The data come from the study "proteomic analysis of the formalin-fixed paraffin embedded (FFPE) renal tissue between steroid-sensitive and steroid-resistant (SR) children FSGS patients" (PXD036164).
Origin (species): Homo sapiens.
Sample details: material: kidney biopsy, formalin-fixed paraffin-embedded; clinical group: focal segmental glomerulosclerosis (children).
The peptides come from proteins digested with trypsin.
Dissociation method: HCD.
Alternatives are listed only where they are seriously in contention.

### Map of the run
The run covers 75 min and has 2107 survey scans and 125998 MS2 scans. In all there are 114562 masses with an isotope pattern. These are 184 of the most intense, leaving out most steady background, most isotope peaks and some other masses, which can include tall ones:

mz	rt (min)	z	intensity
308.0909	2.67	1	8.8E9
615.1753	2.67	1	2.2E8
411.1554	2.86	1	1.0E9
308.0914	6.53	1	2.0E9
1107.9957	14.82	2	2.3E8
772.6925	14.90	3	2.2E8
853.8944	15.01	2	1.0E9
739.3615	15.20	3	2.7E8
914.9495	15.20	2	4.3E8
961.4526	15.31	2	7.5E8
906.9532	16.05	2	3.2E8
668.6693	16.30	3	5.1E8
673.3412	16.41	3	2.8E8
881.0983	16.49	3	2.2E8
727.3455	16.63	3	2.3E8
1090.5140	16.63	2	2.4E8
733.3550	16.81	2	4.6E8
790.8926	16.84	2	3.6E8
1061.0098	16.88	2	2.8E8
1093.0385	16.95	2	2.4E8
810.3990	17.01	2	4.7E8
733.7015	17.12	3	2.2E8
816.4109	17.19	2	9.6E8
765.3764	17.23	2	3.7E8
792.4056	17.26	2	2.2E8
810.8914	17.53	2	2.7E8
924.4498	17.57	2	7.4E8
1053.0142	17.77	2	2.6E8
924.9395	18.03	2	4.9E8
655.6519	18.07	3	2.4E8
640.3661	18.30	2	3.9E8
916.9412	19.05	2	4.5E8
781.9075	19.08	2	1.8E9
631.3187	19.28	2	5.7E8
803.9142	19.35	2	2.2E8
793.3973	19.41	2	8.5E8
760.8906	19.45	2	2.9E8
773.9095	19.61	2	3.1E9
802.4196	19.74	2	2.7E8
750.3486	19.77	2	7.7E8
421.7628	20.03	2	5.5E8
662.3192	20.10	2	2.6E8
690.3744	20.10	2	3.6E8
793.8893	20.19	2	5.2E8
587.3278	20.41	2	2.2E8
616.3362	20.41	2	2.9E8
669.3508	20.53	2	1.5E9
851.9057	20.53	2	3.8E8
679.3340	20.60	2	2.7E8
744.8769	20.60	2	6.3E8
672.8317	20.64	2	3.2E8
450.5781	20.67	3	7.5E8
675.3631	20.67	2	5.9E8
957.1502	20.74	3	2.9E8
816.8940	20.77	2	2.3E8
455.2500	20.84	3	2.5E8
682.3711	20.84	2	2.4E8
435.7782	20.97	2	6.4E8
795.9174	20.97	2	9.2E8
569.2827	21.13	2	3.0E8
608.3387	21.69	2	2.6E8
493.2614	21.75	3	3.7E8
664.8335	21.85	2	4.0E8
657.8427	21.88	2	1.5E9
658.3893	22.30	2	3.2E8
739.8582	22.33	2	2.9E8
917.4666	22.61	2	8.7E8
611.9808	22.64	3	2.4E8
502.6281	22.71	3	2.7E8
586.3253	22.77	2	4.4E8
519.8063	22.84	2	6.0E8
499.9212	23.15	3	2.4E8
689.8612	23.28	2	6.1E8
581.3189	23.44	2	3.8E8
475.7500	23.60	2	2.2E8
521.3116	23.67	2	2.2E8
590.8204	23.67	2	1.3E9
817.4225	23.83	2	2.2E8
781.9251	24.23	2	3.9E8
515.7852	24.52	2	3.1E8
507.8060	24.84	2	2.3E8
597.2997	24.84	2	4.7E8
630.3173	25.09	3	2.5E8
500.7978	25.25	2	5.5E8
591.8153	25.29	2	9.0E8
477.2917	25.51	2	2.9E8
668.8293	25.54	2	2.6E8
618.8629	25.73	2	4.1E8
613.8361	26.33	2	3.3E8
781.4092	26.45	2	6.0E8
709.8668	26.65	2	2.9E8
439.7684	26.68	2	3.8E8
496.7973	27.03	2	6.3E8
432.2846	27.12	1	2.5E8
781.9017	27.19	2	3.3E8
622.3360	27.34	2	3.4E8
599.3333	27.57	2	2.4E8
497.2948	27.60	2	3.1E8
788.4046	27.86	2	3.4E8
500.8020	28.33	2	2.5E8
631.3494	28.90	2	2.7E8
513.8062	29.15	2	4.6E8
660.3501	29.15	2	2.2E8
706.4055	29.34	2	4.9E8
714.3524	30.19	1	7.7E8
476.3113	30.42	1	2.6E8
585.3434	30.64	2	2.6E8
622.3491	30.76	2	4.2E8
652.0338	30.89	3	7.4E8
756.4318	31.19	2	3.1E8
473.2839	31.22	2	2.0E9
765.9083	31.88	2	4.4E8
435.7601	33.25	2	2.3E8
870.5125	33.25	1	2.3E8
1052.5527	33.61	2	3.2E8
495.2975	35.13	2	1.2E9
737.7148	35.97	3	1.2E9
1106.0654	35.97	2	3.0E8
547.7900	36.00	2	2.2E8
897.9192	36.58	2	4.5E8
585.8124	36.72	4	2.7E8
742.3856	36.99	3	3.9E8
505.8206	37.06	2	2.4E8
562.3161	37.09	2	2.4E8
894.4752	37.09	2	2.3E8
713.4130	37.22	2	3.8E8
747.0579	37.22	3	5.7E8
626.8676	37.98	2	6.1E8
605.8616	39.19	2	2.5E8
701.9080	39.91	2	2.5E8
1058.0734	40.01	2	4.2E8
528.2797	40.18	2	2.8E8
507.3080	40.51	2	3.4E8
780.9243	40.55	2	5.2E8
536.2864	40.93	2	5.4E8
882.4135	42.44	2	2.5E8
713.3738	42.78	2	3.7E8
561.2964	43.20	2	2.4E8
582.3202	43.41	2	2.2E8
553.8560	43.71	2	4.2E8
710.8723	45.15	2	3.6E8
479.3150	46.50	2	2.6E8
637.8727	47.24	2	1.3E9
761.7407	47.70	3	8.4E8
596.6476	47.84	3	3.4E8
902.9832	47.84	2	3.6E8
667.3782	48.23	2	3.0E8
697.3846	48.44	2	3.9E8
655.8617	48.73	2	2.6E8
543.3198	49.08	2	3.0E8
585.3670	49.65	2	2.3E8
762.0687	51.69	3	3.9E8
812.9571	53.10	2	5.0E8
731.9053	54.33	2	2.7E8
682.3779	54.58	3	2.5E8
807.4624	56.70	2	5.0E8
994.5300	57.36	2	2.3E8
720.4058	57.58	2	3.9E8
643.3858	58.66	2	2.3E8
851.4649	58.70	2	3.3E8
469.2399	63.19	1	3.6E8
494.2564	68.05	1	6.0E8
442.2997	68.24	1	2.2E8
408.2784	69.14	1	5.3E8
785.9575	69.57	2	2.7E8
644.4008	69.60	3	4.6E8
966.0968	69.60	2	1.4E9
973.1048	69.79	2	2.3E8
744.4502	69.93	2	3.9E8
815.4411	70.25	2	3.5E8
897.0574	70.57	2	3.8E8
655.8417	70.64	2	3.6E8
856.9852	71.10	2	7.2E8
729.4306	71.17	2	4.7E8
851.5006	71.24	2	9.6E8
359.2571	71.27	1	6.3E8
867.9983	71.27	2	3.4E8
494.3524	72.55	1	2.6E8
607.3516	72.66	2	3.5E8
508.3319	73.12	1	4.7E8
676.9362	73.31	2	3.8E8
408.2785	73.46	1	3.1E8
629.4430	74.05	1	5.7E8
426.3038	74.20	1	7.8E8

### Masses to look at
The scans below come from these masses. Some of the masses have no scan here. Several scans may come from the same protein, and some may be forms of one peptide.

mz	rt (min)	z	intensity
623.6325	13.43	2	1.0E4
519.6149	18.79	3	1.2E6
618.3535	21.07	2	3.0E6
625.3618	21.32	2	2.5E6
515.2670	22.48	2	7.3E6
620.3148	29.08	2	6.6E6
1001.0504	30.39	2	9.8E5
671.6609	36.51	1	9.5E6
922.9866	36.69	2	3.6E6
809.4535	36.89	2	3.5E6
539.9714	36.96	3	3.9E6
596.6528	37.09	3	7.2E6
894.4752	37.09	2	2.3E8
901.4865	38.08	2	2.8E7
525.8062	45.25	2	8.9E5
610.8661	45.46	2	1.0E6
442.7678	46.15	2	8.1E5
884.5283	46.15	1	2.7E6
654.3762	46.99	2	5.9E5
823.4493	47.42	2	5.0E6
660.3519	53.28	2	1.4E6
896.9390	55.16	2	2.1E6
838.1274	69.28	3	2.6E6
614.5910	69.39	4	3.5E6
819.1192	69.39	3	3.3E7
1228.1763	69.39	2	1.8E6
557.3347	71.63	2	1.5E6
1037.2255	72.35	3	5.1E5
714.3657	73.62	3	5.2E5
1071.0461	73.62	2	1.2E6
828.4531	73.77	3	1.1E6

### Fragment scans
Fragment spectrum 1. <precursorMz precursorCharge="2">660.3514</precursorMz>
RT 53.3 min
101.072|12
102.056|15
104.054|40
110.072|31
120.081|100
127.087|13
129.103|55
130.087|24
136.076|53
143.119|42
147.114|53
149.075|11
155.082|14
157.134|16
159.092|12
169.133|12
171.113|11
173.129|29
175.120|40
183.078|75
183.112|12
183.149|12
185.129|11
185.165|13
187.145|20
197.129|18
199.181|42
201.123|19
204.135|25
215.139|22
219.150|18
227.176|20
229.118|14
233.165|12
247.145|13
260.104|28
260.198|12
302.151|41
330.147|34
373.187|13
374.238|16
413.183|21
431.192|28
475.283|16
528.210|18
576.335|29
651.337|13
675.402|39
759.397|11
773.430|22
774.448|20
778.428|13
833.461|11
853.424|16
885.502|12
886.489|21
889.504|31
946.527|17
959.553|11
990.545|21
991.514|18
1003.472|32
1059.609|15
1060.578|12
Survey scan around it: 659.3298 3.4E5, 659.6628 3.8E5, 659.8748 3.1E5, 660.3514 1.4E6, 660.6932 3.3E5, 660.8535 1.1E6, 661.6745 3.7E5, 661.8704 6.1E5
Fragment ions: 147.114 = y(1) +K; 260.198 = y(2) +L; 374.238 = y(3) +N; 475.283 = y(4) +T; 576.335 = y(5) +T; 675.402 = y(6) +V; 889.504 = y(8) +DV; 990.545 = y(9) +T; 183.078 = b(2) +(fo)-GP; 330.147 = b(3) +F; 431.192 = b(4) +T; 129.103 = y(1)-H2O; 130.087 = y(1)-NH3; 413.183 = b(4)-H2O; 528.210 = b(5)-H2O; 155.082 = a(2); 302.151 = a(3); 651.337 = prec-H2O^2+; 120.081 = Imm-F
Ranking:
1. (fo)-GPFTDVVTTNLK (90%)

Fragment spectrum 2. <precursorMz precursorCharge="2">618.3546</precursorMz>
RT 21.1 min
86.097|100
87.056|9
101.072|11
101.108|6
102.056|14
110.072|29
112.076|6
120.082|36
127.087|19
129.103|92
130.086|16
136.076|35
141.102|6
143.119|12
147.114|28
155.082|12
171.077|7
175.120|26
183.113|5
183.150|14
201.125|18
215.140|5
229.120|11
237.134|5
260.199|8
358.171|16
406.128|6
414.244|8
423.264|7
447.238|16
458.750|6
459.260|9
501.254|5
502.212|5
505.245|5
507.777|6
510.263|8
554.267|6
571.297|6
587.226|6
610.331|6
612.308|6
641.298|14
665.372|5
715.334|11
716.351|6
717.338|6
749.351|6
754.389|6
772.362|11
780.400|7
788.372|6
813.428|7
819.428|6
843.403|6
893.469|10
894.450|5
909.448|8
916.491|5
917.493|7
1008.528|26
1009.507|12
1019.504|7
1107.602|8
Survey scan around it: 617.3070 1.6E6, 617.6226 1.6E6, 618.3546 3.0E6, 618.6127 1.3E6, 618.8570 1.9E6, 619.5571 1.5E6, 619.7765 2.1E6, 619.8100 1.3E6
Fragment ions: 147.114 = y(1) +K; 260.199 = y(2) +L; 423.264 = y(3) +Y; 780.400 = y(6) +DIE; 909.448 = y(7) +E; 1008.528 = y(8) +V; 1107.602 = y(9) +V; 571.297 = b(5); 813.428 = b(7) +IE; 129.103 = y(1)-H2O; 130.086 = y(1)-NH3; 101.108 = a(1); 86.097 = Imm-L/I; 102.056 = Imm-E; 136.076 = Imm-Y
Ranking:
1. KVVEDIEYLK (99%)

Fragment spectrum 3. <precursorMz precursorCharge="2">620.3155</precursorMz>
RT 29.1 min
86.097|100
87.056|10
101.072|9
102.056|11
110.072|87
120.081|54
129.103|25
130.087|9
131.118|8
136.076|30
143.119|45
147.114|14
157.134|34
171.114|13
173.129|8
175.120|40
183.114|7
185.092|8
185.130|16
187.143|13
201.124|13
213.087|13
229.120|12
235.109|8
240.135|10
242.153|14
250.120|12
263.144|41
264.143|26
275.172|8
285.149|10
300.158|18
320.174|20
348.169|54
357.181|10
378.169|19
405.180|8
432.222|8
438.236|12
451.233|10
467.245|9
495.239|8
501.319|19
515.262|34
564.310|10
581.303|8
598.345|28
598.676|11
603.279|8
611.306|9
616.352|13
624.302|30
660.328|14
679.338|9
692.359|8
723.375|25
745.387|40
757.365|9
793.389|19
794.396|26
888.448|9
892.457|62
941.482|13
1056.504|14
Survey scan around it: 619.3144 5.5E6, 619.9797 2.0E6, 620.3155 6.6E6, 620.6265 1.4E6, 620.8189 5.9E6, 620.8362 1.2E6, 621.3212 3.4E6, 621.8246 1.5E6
Fragment ions: 175.120 = y(1) +R; 501.319 = y(4) +NLV; 616.352 = y(5) +D; 745.387 = y(6) +E; 892.457 = y(7) +F; 515.262 = y(8)^2+ +H; 348.169 = b(3) +(pyro)-QVH; 495.239 = b(4) +F; 183.114 = a(2); 320.174 = a(3); 467.245 = a(4); 611.306 = prec-H2O^2+; 86.097 = Imm-L/I; 87.056 = Imm-N; 101.072 = Imm-Q; 102.056 = Imm-E; 110.072 = Imm-H; 120.081 = Imm-F
Ranking:
1. (pyro)-QVHFEDNLVR (99%)

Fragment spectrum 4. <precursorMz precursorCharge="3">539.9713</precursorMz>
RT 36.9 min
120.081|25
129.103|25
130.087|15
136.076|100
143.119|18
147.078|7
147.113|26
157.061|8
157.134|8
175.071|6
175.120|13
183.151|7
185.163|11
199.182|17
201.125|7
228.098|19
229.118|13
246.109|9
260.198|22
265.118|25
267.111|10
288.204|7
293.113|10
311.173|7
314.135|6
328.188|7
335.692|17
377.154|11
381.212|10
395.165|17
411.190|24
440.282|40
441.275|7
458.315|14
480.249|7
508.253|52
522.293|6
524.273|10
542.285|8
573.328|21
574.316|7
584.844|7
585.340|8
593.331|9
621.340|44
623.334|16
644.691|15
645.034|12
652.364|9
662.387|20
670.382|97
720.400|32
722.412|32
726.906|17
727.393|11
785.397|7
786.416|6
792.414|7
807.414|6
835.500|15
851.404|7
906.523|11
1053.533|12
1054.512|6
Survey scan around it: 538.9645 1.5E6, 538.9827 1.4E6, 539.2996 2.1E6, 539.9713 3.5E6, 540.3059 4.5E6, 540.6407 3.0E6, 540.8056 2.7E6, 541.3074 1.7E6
Fragment ions: 147.113 = y(1) +K; 260.198 = y(2) +L; 573.328 = y(5) +PTD; 670.382 = y(6) +P; 335.692 = y(6)^2+; 785.397 = y(7) +D; 267.111 = b(2) +HE; 395.165 = b(3) +Q; 508.253 = b(4) +I; 621.340 = b(5) +L; 311.173 = b(5)^2+; 720.400 = b(6) +V; 129.103 = y(1)-H2O; 130.087 = y(1)-NH3; 652.364 = y(6)-H2O; 377.154 = b(3)-H2O; 727.393 = b(13)-H2O^2+; 314.135 = int. PTD; 328.188 = int. VLD; 411.190 = int. DPPT; 441.275 = int. LVLD; 524.273 = int. PPTDL
Ranking:
1. HEQILVLDPPTDLK (99%)
Likely also present: SSAIVEIFSK [z=2] - 175.071 = b(2); 246.109 = b(3); 381.212 = y(3); 722.412 = y(6); 835.500 = y(7)

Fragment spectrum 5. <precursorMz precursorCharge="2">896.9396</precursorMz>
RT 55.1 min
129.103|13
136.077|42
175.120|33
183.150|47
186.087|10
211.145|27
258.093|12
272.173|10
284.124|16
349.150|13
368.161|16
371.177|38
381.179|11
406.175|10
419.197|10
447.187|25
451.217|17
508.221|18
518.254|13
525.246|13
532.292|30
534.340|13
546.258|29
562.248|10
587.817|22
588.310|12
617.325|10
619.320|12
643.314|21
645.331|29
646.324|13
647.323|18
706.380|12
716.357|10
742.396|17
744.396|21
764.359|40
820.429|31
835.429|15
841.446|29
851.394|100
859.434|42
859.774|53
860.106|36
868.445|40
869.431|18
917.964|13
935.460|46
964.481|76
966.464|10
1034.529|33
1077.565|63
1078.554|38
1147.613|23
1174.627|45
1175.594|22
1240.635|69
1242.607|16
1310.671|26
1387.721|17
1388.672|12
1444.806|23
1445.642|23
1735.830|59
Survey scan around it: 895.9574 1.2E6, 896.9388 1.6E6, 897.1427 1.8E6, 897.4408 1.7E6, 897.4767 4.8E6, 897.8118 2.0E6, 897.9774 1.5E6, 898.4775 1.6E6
Fragment ions: 175.120 = y(1) +R; 764.359 = y(6); 851.394 = y(7) +S; 964.481 = y(8) +I; 1077.565 = y(9) +L; 1240.635 = y(10) +Y; 349.150 = b(3) +YGQ; 406.175 = b(4) +G; 368.161 = int. GFY; 136.077 = Imm-Y
Ranking:
1. YGQGFYLISPSEFER (99%)

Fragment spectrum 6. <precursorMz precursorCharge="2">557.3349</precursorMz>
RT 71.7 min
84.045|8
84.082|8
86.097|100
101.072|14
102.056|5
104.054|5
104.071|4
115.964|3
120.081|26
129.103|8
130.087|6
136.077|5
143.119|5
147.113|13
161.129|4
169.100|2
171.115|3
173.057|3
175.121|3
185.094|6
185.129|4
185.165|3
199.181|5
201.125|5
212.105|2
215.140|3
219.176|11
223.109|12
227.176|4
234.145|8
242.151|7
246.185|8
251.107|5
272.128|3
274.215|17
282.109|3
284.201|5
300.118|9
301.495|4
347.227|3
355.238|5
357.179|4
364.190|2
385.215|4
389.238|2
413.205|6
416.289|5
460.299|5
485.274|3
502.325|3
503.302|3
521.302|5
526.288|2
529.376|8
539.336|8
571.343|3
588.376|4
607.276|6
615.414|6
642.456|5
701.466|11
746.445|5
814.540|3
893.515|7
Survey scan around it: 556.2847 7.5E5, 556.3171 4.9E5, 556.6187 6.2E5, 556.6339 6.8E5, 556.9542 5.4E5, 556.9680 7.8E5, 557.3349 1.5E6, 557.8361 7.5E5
Fragment ions: 147.113 = y(1) +K; 234.145 = y(2) +S; 347.227 = y(3) +I; 588.376 = y(5) +QI; 701.466 = y(6) +I; 814.540 = y(7) +I; 185.094 = b(2) +(fo)-VG; 300.118 = b(3) +D; 413.205 = b(4) +I; 526.288 = b(5) +I; 129.103 = y(1)-H2O; 130.087 = y(1)-NH3; 571.343 = y(5)-NH3; 282.109 = b(3)-H2O; 272.128 = a(3); 355.238 = int. IIQ; 84.045 = Imm-Q-NH3; 84.082 = Imm-K-NH3; 86.097 = Imm-L/I; 101.072 = Imm-Q
Ranking:
1. (fo)-VGDIIQIISK (85%)

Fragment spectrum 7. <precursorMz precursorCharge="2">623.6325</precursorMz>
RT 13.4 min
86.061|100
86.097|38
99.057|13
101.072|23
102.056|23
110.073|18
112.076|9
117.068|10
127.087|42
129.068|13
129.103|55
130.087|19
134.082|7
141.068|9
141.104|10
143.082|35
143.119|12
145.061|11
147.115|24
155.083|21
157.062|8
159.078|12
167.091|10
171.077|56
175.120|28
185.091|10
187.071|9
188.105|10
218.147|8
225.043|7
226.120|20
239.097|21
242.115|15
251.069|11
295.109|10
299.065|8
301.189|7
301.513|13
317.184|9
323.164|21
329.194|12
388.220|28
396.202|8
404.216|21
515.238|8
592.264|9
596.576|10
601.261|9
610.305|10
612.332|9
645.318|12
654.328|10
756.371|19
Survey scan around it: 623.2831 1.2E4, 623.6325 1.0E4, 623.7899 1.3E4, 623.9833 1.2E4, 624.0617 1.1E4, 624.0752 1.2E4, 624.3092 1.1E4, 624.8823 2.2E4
Fragment ions: no assignments
Ranking: not identified

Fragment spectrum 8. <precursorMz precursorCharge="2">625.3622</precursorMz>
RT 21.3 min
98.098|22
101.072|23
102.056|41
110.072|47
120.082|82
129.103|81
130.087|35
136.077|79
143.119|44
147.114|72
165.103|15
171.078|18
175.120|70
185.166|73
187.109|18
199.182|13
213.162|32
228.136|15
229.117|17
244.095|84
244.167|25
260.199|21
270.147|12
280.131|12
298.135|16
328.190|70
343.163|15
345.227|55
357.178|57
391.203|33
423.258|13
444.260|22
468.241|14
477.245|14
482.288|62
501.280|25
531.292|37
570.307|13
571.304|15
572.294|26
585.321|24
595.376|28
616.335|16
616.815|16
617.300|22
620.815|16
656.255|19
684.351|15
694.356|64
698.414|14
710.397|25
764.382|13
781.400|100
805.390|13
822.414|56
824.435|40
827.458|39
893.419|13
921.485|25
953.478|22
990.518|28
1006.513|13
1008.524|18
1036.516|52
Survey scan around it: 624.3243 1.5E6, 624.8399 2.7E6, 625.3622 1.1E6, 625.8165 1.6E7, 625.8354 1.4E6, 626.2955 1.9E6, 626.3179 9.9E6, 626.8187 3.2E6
Relative to scan 2, the neutral mass is about 14.02 Da heavier. Recurring here: scan 2's y(1), y(2), y(3) and y(8). Moved by the same mass: scan 2's b(5) to 585.321, b(7) to 827.458.
Fragment ions: 147.114 = y(1) +K; 260.199 = y(2) +L; 423.258 = y(3) +Y; 1008.524 = y(8); 585.321 = b(5); 698.414 = b(6) +I; 827.458 = b(7) +E; 990.518 = b(8) +Y; 129.103 = y(1)-H2O; 130.087 = y(1)-NH3; 102.056 = Imm-E; 136.077 = Imm-Y
Ranking:
1. K(me)VVEDIEYLK (90%)

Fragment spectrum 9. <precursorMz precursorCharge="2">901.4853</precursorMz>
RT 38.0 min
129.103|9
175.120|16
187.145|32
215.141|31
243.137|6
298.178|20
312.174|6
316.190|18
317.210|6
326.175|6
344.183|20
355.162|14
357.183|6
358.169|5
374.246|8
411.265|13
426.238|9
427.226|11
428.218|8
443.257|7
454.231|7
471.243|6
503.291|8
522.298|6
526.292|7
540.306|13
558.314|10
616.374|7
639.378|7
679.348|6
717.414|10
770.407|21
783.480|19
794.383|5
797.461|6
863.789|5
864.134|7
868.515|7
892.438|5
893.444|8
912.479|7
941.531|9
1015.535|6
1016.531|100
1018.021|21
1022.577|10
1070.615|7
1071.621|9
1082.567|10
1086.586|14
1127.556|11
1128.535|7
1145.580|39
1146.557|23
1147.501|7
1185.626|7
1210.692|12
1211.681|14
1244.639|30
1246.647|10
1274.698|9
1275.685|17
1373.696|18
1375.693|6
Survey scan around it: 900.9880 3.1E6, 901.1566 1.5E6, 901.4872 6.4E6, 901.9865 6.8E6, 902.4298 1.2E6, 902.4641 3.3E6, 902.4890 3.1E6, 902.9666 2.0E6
Fragment ions: 503.291 = y(4); 616.374 = y(5) +I; 717.414 = y(6) +T; 1016.531 = y(9) +PSD; 1145.580 = y(10) +E; 1244.639 = y(11) +V; 1373.696 = y(12) +E; 215.141 = b(2) +TI; 316.190 = b(3) +T; 558.314 = b(5) +LE; 129.103 = y(1)-H2O; 1127.556 = y(10)-H2O; 1128.535 = y(10)-NH3; 298.178 = b(3)-H2O; 411.265 = b(4)-H2O; 540.306 = b(5)-H2O; 639.378 = b(6)-H2O; 187.145 = a(2); 243.137 = int. LE; 326.175 = int. VEP; 344.183 = int. TLE; 443.257 = int. TLEV
Ranking:
1. TITLEVEPSDTIE(me)NVK (50%)
2. TITLEVEPSDTIENVK(me) (20%)
These differ only in where the modification sits.

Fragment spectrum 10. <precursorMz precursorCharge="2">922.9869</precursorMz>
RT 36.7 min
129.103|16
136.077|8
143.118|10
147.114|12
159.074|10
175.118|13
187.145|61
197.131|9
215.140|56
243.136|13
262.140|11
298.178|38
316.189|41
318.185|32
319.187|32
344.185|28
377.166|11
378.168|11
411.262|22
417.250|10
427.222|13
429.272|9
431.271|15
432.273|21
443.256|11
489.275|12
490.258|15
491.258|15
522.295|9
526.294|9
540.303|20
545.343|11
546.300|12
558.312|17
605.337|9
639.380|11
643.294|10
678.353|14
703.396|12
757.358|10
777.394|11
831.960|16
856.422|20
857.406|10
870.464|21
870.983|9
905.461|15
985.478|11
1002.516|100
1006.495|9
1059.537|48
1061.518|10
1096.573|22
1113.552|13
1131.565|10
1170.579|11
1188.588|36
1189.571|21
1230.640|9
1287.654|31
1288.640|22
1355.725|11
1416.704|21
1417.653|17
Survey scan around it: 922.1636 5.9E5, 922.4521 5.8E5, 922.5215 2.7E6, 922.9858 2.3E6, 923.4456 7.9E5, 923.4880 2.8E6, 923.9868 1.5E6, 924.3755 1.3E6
Fragment ions: 147.114 = y(1) +K; 489.275 = y(4) +ENV; 703.396 = y(6) +TI; 905.461 = y(8) +SD; 1002.516 = y(9) +P; 1188.588 = y(10) +E(cam); 1287.654 = y(11) +V; 1416.704 = y(12) +E; 215.140 = b(2) +TI; 316.189 = b(3) +T; 429.272 = b(4) +L; 558.312 = b(5) +E; 129.103 = y(1)-H2O; 985.478 = y(9)-NH3; 1170.579 = y(10)-H2O; 197.131 = b(2)-H2O; 298.178 = b(3)-H2O; 411.262 = b(4)-H2O; 540.303 = b(5)-H2O; 639.380 = b(6)-H2O; 187.145 = a(2); 243.136 = int. LE; 344.185 = int. TLE; 443.256 = int. TLEV; 643.294 = int. PSDTIE
Ranking:
1. TITLEVE(cam)PSDTIENVK (70%)

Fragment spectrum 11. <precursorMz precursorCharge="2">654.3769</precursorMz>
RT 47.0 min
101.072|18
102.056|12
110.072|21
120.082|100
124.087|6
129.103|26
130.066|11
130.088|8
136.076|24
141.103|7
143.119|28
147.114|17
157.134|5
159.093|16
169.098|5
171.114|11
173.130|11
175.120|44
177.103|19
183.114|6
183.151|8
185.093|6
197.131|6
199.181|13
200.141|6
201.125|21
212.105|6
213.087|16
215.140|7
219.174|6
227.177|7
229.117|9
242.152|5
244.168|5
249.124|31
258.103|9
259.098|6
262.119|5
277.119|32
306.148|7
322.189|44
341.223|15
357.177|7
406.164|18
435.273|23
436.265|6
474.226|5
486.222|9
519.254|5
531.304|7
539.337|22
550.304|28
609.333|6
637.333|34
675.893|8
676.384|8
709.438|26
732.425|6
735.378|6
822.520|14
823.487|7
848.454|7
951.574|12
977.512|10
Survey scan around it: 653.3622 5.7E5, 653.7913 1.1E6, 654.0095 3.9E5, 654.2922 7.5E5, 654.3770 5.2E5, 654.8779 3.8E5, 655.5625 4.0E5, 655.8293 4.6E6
Fragment ions: 175.120 = y(1) +R; 539.337 = y(5); 709.438 = y(7) +GI; 822.520 = y(8) +I; 951.574 = y(9) +E; 229.117 = b(2) +DL; 357.177 = b(3) +Q; 486.222 = b(4) +E; 531.304 = y(10)-H2O^2+; 848.454 = b(8)-H2O; 201.125 = a(2); 101.072 = Imm-Q; 102.056 = Imm-E
Ranking:
1. DLQEIGIPLGPR (99%)

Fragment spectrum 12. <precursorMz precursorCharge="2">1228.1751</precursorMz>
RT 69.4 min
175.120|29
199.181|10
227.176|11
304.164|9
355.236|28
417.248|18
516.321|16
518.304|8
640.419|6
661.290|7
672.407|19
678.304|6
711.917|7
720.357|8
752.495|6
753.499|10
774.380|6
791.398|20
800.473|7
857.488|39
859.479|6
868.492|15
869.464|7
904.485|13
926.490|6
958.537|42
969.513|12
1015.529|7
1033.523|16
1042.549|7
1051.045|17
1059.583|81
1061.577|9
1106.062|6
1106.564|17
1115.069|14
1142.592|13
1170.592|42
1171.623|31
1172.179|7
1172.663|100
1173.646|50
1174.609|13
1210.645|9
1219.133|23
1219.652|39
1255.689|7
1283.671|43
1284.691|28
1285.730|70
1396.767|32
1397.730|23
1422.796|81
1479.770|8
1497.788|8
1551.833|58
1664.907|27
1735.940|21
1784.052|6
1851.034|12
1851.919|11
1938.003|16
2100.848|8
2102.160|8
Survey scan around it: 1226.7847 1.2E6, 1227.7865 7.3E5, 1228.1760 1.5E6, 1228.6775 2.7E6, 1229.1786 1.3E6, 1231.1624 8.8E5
Fragment ions: 175.120 = y(1) +R; 304.164 = y(2) +E; 417.248 = y(3) +L; 516.321 = y(4) +V; 672.407 = y(6) +GV; 800.473 = y(7) +Q; 857.488 = y(8) +G; 958.537 = y(9) +T; 1059.583 = y(10) +T; 1172.663 = y(11) +L; 1285.730 = y(12) +L; 1422.796 = y(13) +H; 711.917 = y(13)^2+; 1551.833 = y(14) +E; 1664.907 = y(15) +L; 1735.940 = y(16) +A; 868.492 = y(16)^2+; 1851.034 = y(17) +D; 1938.003 = y(18) +S; 969.513 = y(18)^2+; 1051.045 = y(19)^2+ +Y; 1115.069 = y(20)^2+ +Q; 1171.623 = y(21)^2+ +L; 227.176 = b(2) +LL; 355.236 = b(3) +Q; 518.304 = b(4) +Y; 720.357 = b(6) +SD; 791.398 = b(7) +A; 904.485 = b(8) +L; 1033.523 = b(9) +E; 1170.592 = b(10) +H; 1283.671 = b(11) +L; 1396.767 = b(12) +L; 1497.788 = b(13) +T; 1042.549 = y(10)-NH3; 859.479 = y(16)-H2O^2+; 1106.062 = y(20)-H2O^2+; 1106.564 = y(20)-NH3^2+; 774.380 = b(7)-NH3; 1015.529 = b(9)-H2O; 1479.770 = b(13)-H2O; 199.181 = a(2); 1142.592 = a(10); 1219.652 = prec-NH3^2+
Ranking:
1. LLQYSDALEHLLTTGQGVVLER (99%)

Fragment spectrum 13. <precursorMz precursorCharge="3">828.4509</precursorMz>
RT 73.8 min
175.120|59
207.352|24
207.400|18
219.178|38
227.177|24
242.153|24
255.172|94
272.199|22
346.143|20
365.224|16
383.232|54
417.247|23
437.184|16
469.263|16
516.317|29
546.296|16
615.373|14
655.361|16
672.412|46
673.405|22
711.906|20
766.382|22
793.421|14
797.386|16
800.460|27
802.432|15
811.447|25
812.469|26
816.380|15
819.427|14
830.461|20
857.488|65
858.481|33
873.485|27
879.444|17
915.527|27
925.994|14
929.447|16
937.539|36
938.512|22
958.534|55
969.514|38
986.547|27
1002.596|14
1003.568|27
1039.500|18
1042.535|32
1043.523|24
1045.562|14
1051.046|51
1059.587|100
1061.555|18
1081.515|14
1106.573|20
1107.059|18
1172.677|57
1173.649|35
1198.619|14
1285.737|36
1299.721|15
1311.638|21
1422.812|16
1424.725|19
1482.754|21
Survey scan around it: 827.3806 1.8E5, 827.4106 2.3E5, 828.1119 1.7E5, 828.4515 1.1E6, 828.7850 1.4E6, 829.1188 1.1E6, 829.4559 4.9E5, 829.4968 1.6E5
Relative to scan 12, the neutral mass is about 28.00 Da heavier. Shared peaks include that scan's y(9), y(10), y(11), y(12), y(13), y(13)^2+, y(18)^2+ and y(19)^2+. Shifted by that mass: scan 12's b(2) to 255.172, b(3) to 383.232, b(4) to 546.296, b(11) to 1311.638.
Fragment ions: 175.120 = y(1) +R; 417.247 = y(3) +LE; 516.317 = y(4) +V; 615.373 = y(5) +V; 672.412 = y(6) +G; 800.460 = y(7) +Q; 857.488 = y(8) +G; 958.534 = y(9) +T; 1059.587 = y(10) +T; 1172.677 = y(11) +L; 1285.737 = y(12) +L; 1422.812 = y(13) +H; 711.906 = y(13)^2+; 925.994 = y(17)^2+; 969.514 = y(18)^2+ +S; 1051.046 = y(19)^2+ +Y; 255.172 = b(2) +(fo)-LL; 383.232 = b(3) +Q; 546.296 = b(4) +Y; 1311.638 = b(11); 1424.725 = b(12) +L; 1042.535 = y(10)-NH3; 1106.573 = y(20)-NH3^2+; 365.224 = b(3)-H2O; 1043.523 = b(9)-H2O; 227.177 = a(2); 242.153 = int. LQ
Ranking:
1. (fo)-LLQYSDALEHLLTTGQGVVLER (85%)

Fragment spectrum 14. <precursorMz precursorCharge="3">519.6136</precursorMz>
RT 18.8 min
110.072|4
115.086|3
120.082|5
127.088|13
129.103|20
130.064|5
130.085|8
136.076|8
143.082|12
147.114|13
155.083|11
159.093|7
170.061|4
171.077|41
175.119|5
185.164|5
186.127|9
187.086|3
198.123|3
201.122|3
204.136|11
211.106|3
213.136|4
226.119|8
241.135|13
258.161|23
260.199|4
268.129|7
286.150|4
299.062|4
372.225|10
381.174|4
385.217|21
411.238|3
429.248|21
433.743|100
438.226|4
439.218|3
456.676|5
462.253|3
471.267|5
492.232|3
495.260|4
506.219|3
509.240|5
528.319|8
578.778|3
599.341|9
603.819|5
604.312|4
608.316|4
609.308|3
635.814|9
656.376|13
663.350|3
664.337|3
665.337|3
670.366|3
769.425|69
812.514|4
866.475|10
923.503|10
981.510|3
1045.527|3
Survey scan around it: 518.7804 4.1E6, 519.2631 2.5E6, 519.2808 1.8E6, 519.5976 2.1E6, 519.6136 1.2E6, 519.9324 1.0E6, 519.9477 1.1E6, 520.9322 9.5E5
Fragment ions: 175.119 = y(1) +R; 1045.527 = y(11); 769.425 = b(7); 385.217 = b(7)^2+; 866.475 = b(8) +P; 433.743 = b(8)^2+; 923.503 = b(9) +G; 462.253 = b(9)^2+; 495.260 = b(4)-NH3
Ranking:
1. (ac)-MLKPSGLPGSSSPTR (60%)

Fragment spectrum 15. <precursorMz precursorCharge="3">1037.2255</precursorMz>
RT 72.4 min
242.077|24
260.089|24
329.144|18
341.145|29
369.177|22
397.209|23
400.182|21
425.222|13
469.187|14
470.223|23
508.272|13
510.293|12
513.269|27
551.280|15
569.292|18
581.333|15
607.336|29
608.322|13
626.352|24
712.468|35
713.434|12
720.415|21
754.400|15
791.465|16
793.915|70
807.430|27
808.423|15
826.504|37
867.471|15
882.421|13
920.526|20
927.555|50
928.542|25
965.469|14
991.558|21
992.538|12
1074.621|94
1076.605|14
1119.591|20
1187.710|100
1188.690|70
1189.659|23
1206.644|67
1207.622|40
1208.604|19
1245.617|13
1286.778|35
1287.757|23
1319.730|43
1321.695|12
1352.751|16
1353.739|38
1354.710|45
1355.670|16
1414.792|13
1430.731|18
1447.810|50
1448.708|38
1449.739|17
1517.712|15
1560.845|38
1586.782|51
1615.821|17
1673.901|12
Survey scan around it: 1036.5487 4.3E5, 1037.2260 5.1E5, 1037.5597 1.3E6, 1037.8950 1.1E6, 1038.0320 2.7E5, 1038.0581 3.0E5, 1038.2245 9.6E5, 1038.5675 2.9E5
Fragment ions: 712.468 = y(6); 826.504 = y(7) +N; 927.555 = y(8) +T; 1074.621 = y(9) +F; 1187.710 = y(10) +I; 1286.778 = y(11) +V; 260.089 = b(3) +DGS; 569.292 = b(6) +VPL; 1206.644 = b(13); 242.077 = b(3)-H2O; 341.145 = b(4)-H2O; 551.280 = b(6)-H2O; 397.209 = int. PAEV; 510.293 = int. PAEVL; 581.333 = int. PAEVLA
Ranking:
1. DGSVPLPAEVLAGGC(cam)AGGSQVIFTNPLE(me)IVK (30%)
2. DGSVPLPAEVLAGGC(cam)AGGSQVIFTNPLEIVK(me) (5%)
These differ only in where the modification sits.

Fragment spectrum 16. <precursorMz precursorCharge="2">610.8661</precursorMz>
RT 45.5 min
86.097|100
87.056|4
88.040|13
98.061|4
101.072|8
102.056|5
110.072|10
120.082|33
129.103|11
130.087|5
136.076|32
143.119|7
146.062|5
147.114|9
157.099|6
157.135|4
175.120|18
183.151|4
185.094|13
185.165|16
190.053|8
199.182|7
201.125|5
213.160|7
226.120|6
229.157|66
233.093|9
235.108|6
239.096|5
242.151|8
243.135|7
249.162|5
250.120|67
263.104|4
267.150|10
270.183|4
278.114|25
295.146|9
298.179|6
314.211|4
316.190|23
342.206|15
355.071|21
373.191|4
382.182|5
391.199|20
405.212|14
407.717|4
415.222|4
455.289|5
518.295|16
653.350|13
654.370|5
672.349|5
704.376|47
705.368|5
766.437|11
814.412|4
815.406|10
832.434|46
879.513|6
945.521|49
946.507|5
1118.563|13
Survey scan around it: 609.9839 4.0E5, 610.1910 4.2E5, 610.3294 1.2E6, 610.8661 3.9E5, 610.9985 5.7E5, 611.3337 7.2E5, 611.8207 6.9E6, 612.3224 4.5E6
Fragment ions: no assignments
Ranking: no peptide assigned

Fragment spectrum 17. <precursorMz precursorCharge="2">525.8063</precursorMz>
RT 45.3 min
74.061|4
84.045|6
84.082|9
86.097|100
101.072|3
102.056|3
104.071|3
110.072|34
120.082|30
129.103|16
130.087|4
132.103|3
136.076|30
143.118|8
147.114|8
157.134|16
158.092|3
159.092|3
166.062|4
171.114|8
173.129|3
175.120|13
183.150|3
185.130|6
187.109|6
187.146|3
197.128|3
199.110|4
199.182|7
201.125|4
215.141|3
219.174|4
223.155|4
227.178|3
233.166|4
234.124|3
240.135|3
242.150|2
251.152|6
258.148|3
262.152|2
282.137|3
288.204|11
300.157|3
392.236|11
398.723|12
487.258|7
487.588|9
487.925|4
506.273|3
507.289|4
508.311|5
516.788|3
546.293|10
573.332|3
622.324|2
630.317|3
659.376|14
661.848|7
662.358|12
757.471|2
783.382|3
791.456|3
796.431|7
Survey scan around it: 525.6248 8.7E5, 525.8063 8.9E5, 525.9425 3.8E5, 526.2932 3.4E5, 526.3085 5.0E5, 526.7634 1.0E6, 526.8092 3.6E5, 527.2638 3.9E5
Fragment ions: 175.120 = y(1) +R; 288.204 = y(2) +L; 546.293 = y(4) +EE; 659.376 = y(5) +I; 796.431 = y(6) +H; 398.723 = y(6)^2+; 392.236 = b(3) +(fo)-LLH; 158.092 = y(1)-NH3; 227.178 = a(2); 516.788 = prec-H2O^2+; 223.155 = int. LH-CO; 251.152 = int. LH; 84.045 = Imm-E-H2O; 86.097 = Imm-L/I; 102.056 = Imm-E; 110.072 = Imm-H
Ranking:
1. (fo)-LLHIEELR (85%)

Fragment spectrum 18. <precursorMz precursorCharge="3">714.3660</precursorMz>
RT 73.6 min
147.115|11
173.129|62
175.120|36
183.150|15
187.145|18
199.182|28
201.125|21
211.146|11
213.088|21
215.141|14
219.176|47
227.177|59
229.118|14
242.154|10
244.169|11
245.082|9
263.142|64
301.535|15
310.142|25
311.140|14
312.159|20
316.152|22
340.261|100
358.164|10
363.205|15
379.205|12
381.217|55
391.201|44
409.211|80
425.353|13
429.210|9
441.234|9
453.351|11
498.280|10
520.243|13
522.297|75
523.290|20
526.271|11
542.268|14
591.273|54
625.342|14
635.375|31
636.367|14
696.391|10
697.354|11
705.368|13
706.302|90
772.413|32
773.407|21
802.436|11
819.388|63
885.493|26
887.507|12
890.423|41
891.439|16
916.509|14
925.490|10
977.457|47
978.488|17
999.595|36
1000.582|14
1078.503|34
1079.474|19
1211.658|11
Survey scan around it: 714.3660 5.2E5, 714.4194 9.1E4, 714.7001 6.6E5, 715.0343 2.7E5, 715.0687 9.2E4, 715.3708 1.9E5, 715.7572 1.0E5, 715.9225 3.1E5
Fragment ions: 175.120 = y(1) +R; 391.201 = y(3) +SE; 520.243 = y(4) +E; 591.273 = y(5) +A; 706.302 = y(6) +D; 819.388 = y(7) +L; 890.423 = y(8) +A; 977.457 = y(9) +S; 1078.503 = y(10) +T; 310.142 = b(3) +(pyro)-QPT; 409.211 = b(4) +V; 522.297 = b(5) +L; 635.375 = b(6) +I; 381.217 = a(4); 340.261 = int. LIL; 358.164 = int. LDE
Ranking:
1. (pyro)-QPTVLILDEATSALDAESER (99%)

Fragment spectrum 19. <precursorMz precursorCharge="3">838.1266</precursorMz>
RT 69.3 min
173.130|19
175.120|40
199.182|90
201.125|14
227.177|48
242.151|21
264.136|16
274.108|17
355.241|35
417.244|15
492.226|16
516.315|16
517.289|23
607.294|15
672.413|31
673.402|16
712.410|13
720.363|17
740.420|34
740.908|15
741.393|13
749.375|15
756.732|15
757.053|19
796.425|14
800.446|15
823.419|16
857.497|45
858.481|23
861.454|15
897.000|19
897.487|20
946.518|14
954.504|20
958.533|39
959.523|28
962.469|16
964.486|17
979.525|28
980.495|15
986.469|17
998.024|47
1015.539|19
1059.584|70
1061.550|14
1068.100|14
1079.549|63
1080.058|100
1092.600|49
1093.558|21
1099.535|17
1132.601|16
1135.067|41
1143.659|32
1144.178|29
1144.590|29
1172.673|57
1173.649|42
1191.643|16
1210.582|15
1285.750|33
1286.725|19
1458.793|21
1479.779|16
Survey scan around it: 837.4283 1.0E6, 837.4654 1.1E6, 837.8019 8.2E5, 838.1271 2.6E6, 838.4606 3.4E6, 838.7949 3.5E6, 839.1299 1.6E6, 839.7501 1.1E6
Compared with scan 12, this peptide measures about 57.02 Da heavier. Shared peaks include scan 12's y(3), y(4), y(6), y(8), y(9), y(10), y(11) and y(12). Shifted by that mass, divided by the ion's charge: that scan's y(13)^2+ to 740.420, y(16)^2+ to 897.000, y(18)^2+ to 998.024, y(19)^2+ to 1079.549.
Fragment ions: 175.120 = y(1) +R; 417.244 = y(3) +LE; 516.315 = y(4) +V; 672.413 = y(6) +GV; 857.497 = y(8) +GQ; 958.533 = y(9) +T; 1059.584 = y(10) +T; 1172.673 = y(11) +L; 1285.750 = y(12) +L; 740.420 = y(13)^2+ +H(cam); 897.000 = y(16)^2+ +ALE; 954.504 = y(17)^2+ +D; 998.024 = y(18)^2+ +S; 1079.549 = y(19)^2+ +Y; 227.177 = b(2) +LL; 720.363 = b(6); 796.425 = y(14)-NH3^2+; 1135.067 = y(20)-NH3^2+; 1210.582 = b(10)-NH3; 199.182 = a(2); 242.151 = int. LQ; 1080.058 = y(19)^2+ isotope
Ranking:
1. LLQYSDALEH(cam)LLTTGQGVVLER (90%)

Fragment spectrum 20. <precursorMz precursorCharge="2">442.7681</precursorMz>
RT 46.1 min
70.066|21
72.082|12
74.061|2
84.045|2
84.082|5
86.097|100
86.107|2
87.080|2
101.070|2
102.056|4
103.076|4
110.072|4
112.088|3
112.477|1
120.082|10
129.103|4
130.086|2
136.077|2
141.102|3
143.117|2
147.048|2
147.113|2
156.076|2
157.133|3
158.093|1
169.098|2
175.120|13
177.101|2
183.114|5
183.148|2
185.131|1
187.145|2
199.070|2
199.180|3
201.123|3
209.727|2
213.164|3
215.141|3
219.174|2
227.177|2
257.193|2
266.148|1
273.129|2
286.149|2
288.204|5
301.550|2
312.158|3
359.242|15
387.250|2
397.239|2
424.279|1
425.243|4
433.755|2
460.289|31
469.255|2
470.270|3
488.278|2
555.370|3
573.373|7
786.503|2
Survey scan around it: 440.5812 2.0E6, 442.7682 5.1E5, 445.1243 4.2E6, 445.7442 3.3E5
Fragment ions: 175.120 = y(1) +R; 288.204 = y(2) +I; 359.242 = y(3) +A; 460.289 = y(4) +T; 573.373 = y(5) +L; 387.250 = y(7)^2+ +SL; 199.070 = b(2) +(pyro)-QS; 312.158 = b(3) +L; 425.243 = b(4) +L; 158.093 = y(1)-NH3; 555.370 = y(5)-H2O; 84.045 = a(1); 433.755 = prec-H2O^2+; 157.133 = int. AI-CO; 183.114 = int. SL-H2O; 185.131 = int. AI; 187.145 = int. LT-CO; 199.180 = int. LL-CO; 201.123 = int. SL; 215.141 = int. LT; 227.177 = int. LL; 74.061 = Imm-T; 86.097 = Imm-L/I; 101.070 = Imm-Q; 112.088 = Imm-R-NH3
Ranking:
1. (pyro)-QSLLTAIR (99%)

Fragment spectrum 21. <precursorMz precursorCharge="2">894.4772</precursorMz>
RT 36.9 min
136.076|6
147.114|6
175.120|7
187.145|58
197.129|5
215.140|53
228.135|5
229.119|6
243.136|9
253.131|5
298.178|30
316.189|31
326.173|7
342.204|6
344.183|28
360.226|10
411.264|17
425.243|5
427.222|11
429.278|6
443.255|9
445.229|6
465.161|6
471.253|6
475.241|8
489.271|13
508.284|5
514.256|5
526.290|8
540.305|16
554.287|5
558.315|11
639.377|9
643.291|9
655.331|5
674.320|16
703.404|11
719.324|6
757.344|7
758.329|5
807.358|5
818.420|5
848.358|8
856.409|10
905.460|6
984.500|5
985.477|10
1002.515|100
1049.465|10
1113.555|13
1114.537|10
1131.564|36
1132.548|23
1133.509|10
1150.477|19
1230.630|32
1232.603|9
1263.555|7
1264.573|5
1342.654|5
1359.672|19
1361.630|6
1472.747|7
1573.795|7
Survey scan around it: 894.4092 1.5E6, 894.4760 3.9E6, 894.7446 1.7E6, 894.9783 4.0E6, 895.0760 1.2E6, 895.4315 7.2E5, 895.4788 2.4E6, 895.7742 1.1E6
Fragment ions: 147.114 = y(1) +K; 360.226 = y(3) +NV; 489.271 = y(4) +E; 703.404 = y(6) +TI; 818.420 = y(7) +D; 905.460 = y(8) +S; 1002.515 = y(9) +P; 1131.564 = y(10) +E; 1230.630 = y(11) +V; 1359.672 = y(12) +E; 1472.747 = y(13) +L; 1573.795 = y(14) +T; 215.140 = b(2) +TI; 316.189 = b(3) +T; 429.278 = b(4) +L; 558.315 = b(5) +E; 471.253 = y(4)-H2O; 984.500 = y(9)-H2O; 985.477 = y(9)-NH3; 1113.555 = y(10)-H2O; 1114.537 = y(10)-NH3; 1342.654 = y(12)-NH3; 197.129 = b(2)-H2O; 298.178 = b(3)-H2O; 411.264 = b(4)-H2O; 540.305 = b(5)-H2O; 639.377 = b(6)-H2O; 187.145 = a(2); 229.119 = int. EV; 243.136 = int. LE; 326.173 = int. VEP; 342.204 = int. LEV; 344.183 = int. TLE; 443.255 = int. TLEV; 514.256 = int. PSDTI
Ranking:
1. TITLEVEPSDTIENVK (99%)

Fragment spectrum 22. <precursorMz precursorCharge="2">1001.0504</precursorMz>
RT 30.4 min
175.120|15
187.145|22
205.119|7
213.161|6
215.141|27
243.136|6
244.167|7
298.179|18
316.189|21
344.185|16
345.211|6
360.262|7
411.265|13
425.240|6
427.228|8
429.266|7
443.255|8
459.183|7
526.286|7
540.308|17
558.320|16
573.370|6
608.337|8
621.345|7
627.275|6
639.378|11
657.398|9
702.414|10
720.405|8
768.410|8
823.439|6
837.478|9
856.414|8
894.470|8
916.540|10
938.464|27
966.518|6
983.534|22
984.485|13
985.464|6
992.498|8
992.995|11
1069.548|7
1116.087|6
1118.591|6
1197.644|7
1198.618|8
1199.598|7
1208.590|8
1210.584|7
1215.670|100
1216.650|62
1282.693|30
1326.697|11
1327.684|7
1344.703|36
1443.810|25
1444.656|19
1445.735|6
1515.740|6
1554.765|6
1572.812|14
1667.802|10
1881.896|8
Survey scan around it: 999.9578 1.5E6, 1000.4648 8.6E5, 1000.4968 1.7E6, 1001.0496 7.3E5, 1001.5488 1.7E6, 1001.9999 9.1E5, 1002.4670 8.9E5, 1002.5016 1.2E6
Relative to scan 21, the neutral mass is about 213.15 Da heavier. The peaks in common include scan 21's b(2), b(3) and b(5). Shifted by that mass: that scan's y(1) to 360.262 (y(3) here), y(3) to 573.370 (y(5) here), y(4) to 702.414 (y(6) here), y(6) to 916.540 (y(8) here), y(8) to 1118.591 (y(10) here).
Fragment ions: 360.262 = y(3) +K(me)AK; 573.370 = y(5) +NV; 702.414 = y(6) +E; 916.540 = y(8) +TI; 1118.591 = y(10) +SD; 1215.670 = y(11) +P; 608.337 = y(11)^2+; 1344.703 = y(12) +E; 1572.812 = y(14) +EV; 215.141 = b(2) +TI; 316.189 = b(3) +T; 429.266 = b(4) +L; 558.320 = b(5) +E; 1197.644 = y(11)-H2O; 1198.618 = y(11)-NH3; 1326.697 = y(12)-H2O; 1327.684 = y(12)-NH3; 298.179 = b(3)-H2O; 411.265 = b(4)-H2O; 540.308 = b(5)-H2O; 639.378 = b(6)-H2O; 768.410 = b(7)-H2O; 187.145 = a(2); 243.136 = int. LE; 344.185 = int. TLE
Ranking:
1. TITLEVEPSDTIENVK(me)AK (80%)
2. TITLEVEPSDTIENVKAK(me) (10%)
These differ only in where the modification sits.

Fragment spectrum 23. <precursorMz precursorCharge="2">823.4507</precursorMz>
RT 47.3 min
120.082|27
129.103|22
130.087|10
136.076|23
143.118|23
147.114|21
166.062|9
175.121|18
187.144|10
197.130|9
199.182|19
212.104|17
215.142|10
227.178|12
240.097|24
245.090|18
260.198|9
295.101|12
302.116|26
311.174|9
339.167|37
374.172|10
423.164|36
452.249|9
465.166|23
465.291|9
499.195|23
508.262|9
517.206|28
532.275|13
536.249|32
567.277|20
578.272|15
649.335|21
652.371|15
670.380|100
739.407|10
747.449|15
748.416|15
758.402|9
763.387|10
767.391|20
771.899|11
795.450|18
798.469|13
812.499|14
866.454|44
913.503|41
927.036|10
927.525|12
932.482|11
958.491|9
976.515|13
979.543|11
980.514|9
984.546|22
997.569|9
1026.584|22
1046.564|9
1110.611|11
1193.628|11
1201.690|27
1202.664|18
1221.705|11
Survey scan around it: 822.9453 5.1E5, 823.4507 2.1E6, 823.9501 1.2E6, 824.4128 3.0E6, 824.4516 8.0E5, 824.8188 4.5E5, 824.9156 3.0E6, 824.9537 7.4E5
Against scan 4, this peptide measures about 27.99 Da heavier. The peaks in common include that scan's y(1), y(2) and y(6). Shifted by that mass: scan 4's b(3) to 423.164, b(4) to 536.249, b(5) to 649.335.
Fragment ions: 147.114 = y(1) +K; 260.198 = y(2) +L; 670.380 = y(6); 997.569 = y(9) +VLD; 166.062 = b(1) +(fo)-H; 423.164 = b(3) +EQ; 536.249 = b(4) +I; 649.335 = b(5) +L; 976.515 = b(8) +VLD; 129.103 = y(1)-H2O; 130.087 = y(1)-NH3; 652.371 = y(6)-H2O; 767.391 = y(7)-H2O; 979.543 = y(9)-H2O
Ranking:
1. (fo)-HEQILVLDPPTDLK (90%)

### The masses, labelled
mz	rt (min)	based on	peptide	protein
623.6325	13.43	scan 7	unknown	-
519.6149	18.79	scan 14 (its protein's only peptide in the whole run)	(ac)-MLKPSGLPGSSSPTR (uncertain)	MUC16, if the peptide is right (rests on one peptide)
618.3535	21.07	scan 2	KVVEDIEYLK	NDUFA10
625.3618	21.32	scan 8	K(me)VVEDIEYLK	NDUFA10
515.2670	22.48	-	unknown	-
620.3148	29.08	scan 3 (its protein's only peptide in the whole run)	(pyro)-QVHFEDNLVR	TMEM72 (rests on one peptide)
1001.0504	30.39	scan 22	TITLEVEPSDTIENVK(me)AK (site uncertain)	RPS27A (or a close relative)
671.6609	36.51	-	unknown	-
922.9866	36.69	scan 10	TITLEVE(cam)PSDTIENVK (uncertain)	RPS27A (or a close relative), if the peptide is right
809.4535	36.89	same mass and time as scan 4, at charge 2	HEQILVLDPPTDLK	VAPA
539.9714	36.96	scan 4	HEQILVLDPPTDLK	VAPA
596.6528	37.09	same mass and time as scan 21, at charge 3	TITLEVEPSDTIENVK	RPS27A (or a close relative)
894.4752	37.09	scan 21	TITLEVEPSDTIENVK	RPS27A (or a close relative)
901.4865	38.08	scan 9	TITLEVEPSDTIE(me)NVK (only a guess)	RPS27A (or a close relative), if the peptide is right
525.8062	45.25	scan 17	(fo)-LLHIEELR	RTRAF
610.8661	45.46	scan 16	unknown	-
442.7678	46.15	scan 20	(pyro)-QSLLTAIR	COBLL1
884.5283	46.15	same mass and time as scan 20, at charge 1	(pyro)-QSLLTAIR	COBLL1
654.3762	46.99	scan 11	DLQEIGIPLGPR	DDHD2
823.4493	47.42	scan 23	(fo)-HEQILVLDPPTDLK	VAPA
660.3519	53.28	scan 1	(fo)-GPFTDVVTTNLK	VAPA (or a close relative)
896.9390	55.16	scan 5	YGQGFYLISPSEFER	LLGL2
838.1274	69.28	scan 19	LLQYSDALEH(cam)LLTTGQGVVLER	NDUFA10
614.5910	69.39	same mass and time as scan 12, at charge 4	LLQYSDALEHLLTTGQGVVLER	NDUFA10
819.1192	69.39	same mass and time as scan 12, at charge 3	LLQYSDALEHLLTTGQGVVLER	NDUFA10
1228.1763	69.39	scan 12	LLQYSDALEHLLTTGQGVVLER	NDUFA10
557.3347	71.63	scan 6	(fo)-VGDIIQIISK	CASK
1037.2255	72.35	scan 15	DGSVPLPAEVLAGGC(cam)AGGSQVIFTNPLE(me)IVK (only a guess)	SLC25A12, if the peptide is right
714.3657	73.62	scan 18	(pyro)-QPTVLILDEATSALDAESER	ABCB8
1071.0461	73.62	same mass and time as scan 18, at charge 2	(pyro)-QPTVLILDEATSALDAESER	ABCB8
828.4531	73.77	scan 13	(fo)-LLQYSDALEHLLTTGQGVVLER	NDUFA10

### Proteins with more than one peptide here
- Scans 1, 4 and 23: 2 peptides of Vesicle-associated membrane protein-associated protein A (VAPA, Q9P0L0). These scans cover residues 11-24 and 27-38 of its 249 residues. 1 of the peptides could also come from a close relative.
- Scans 2, 8, 12, 13 and 19: 2 peptides of NADH dehydrogenase [ubiquinone] 1 alpha subcomplex subunit 10, mitochondrial (NDUFA10, O95299). These scans cover residues 140-161 and 268-277 of its 355 residues.
- Scans 21 and 22: 2 peptides of Ubiquitin-ribosomal protein eS31 fusion protein (RPS27A, P62979). These scans cover residues 12-29 of its 156 residues. Each could also come from a close relative. Scans 9 and 10 may belong here too.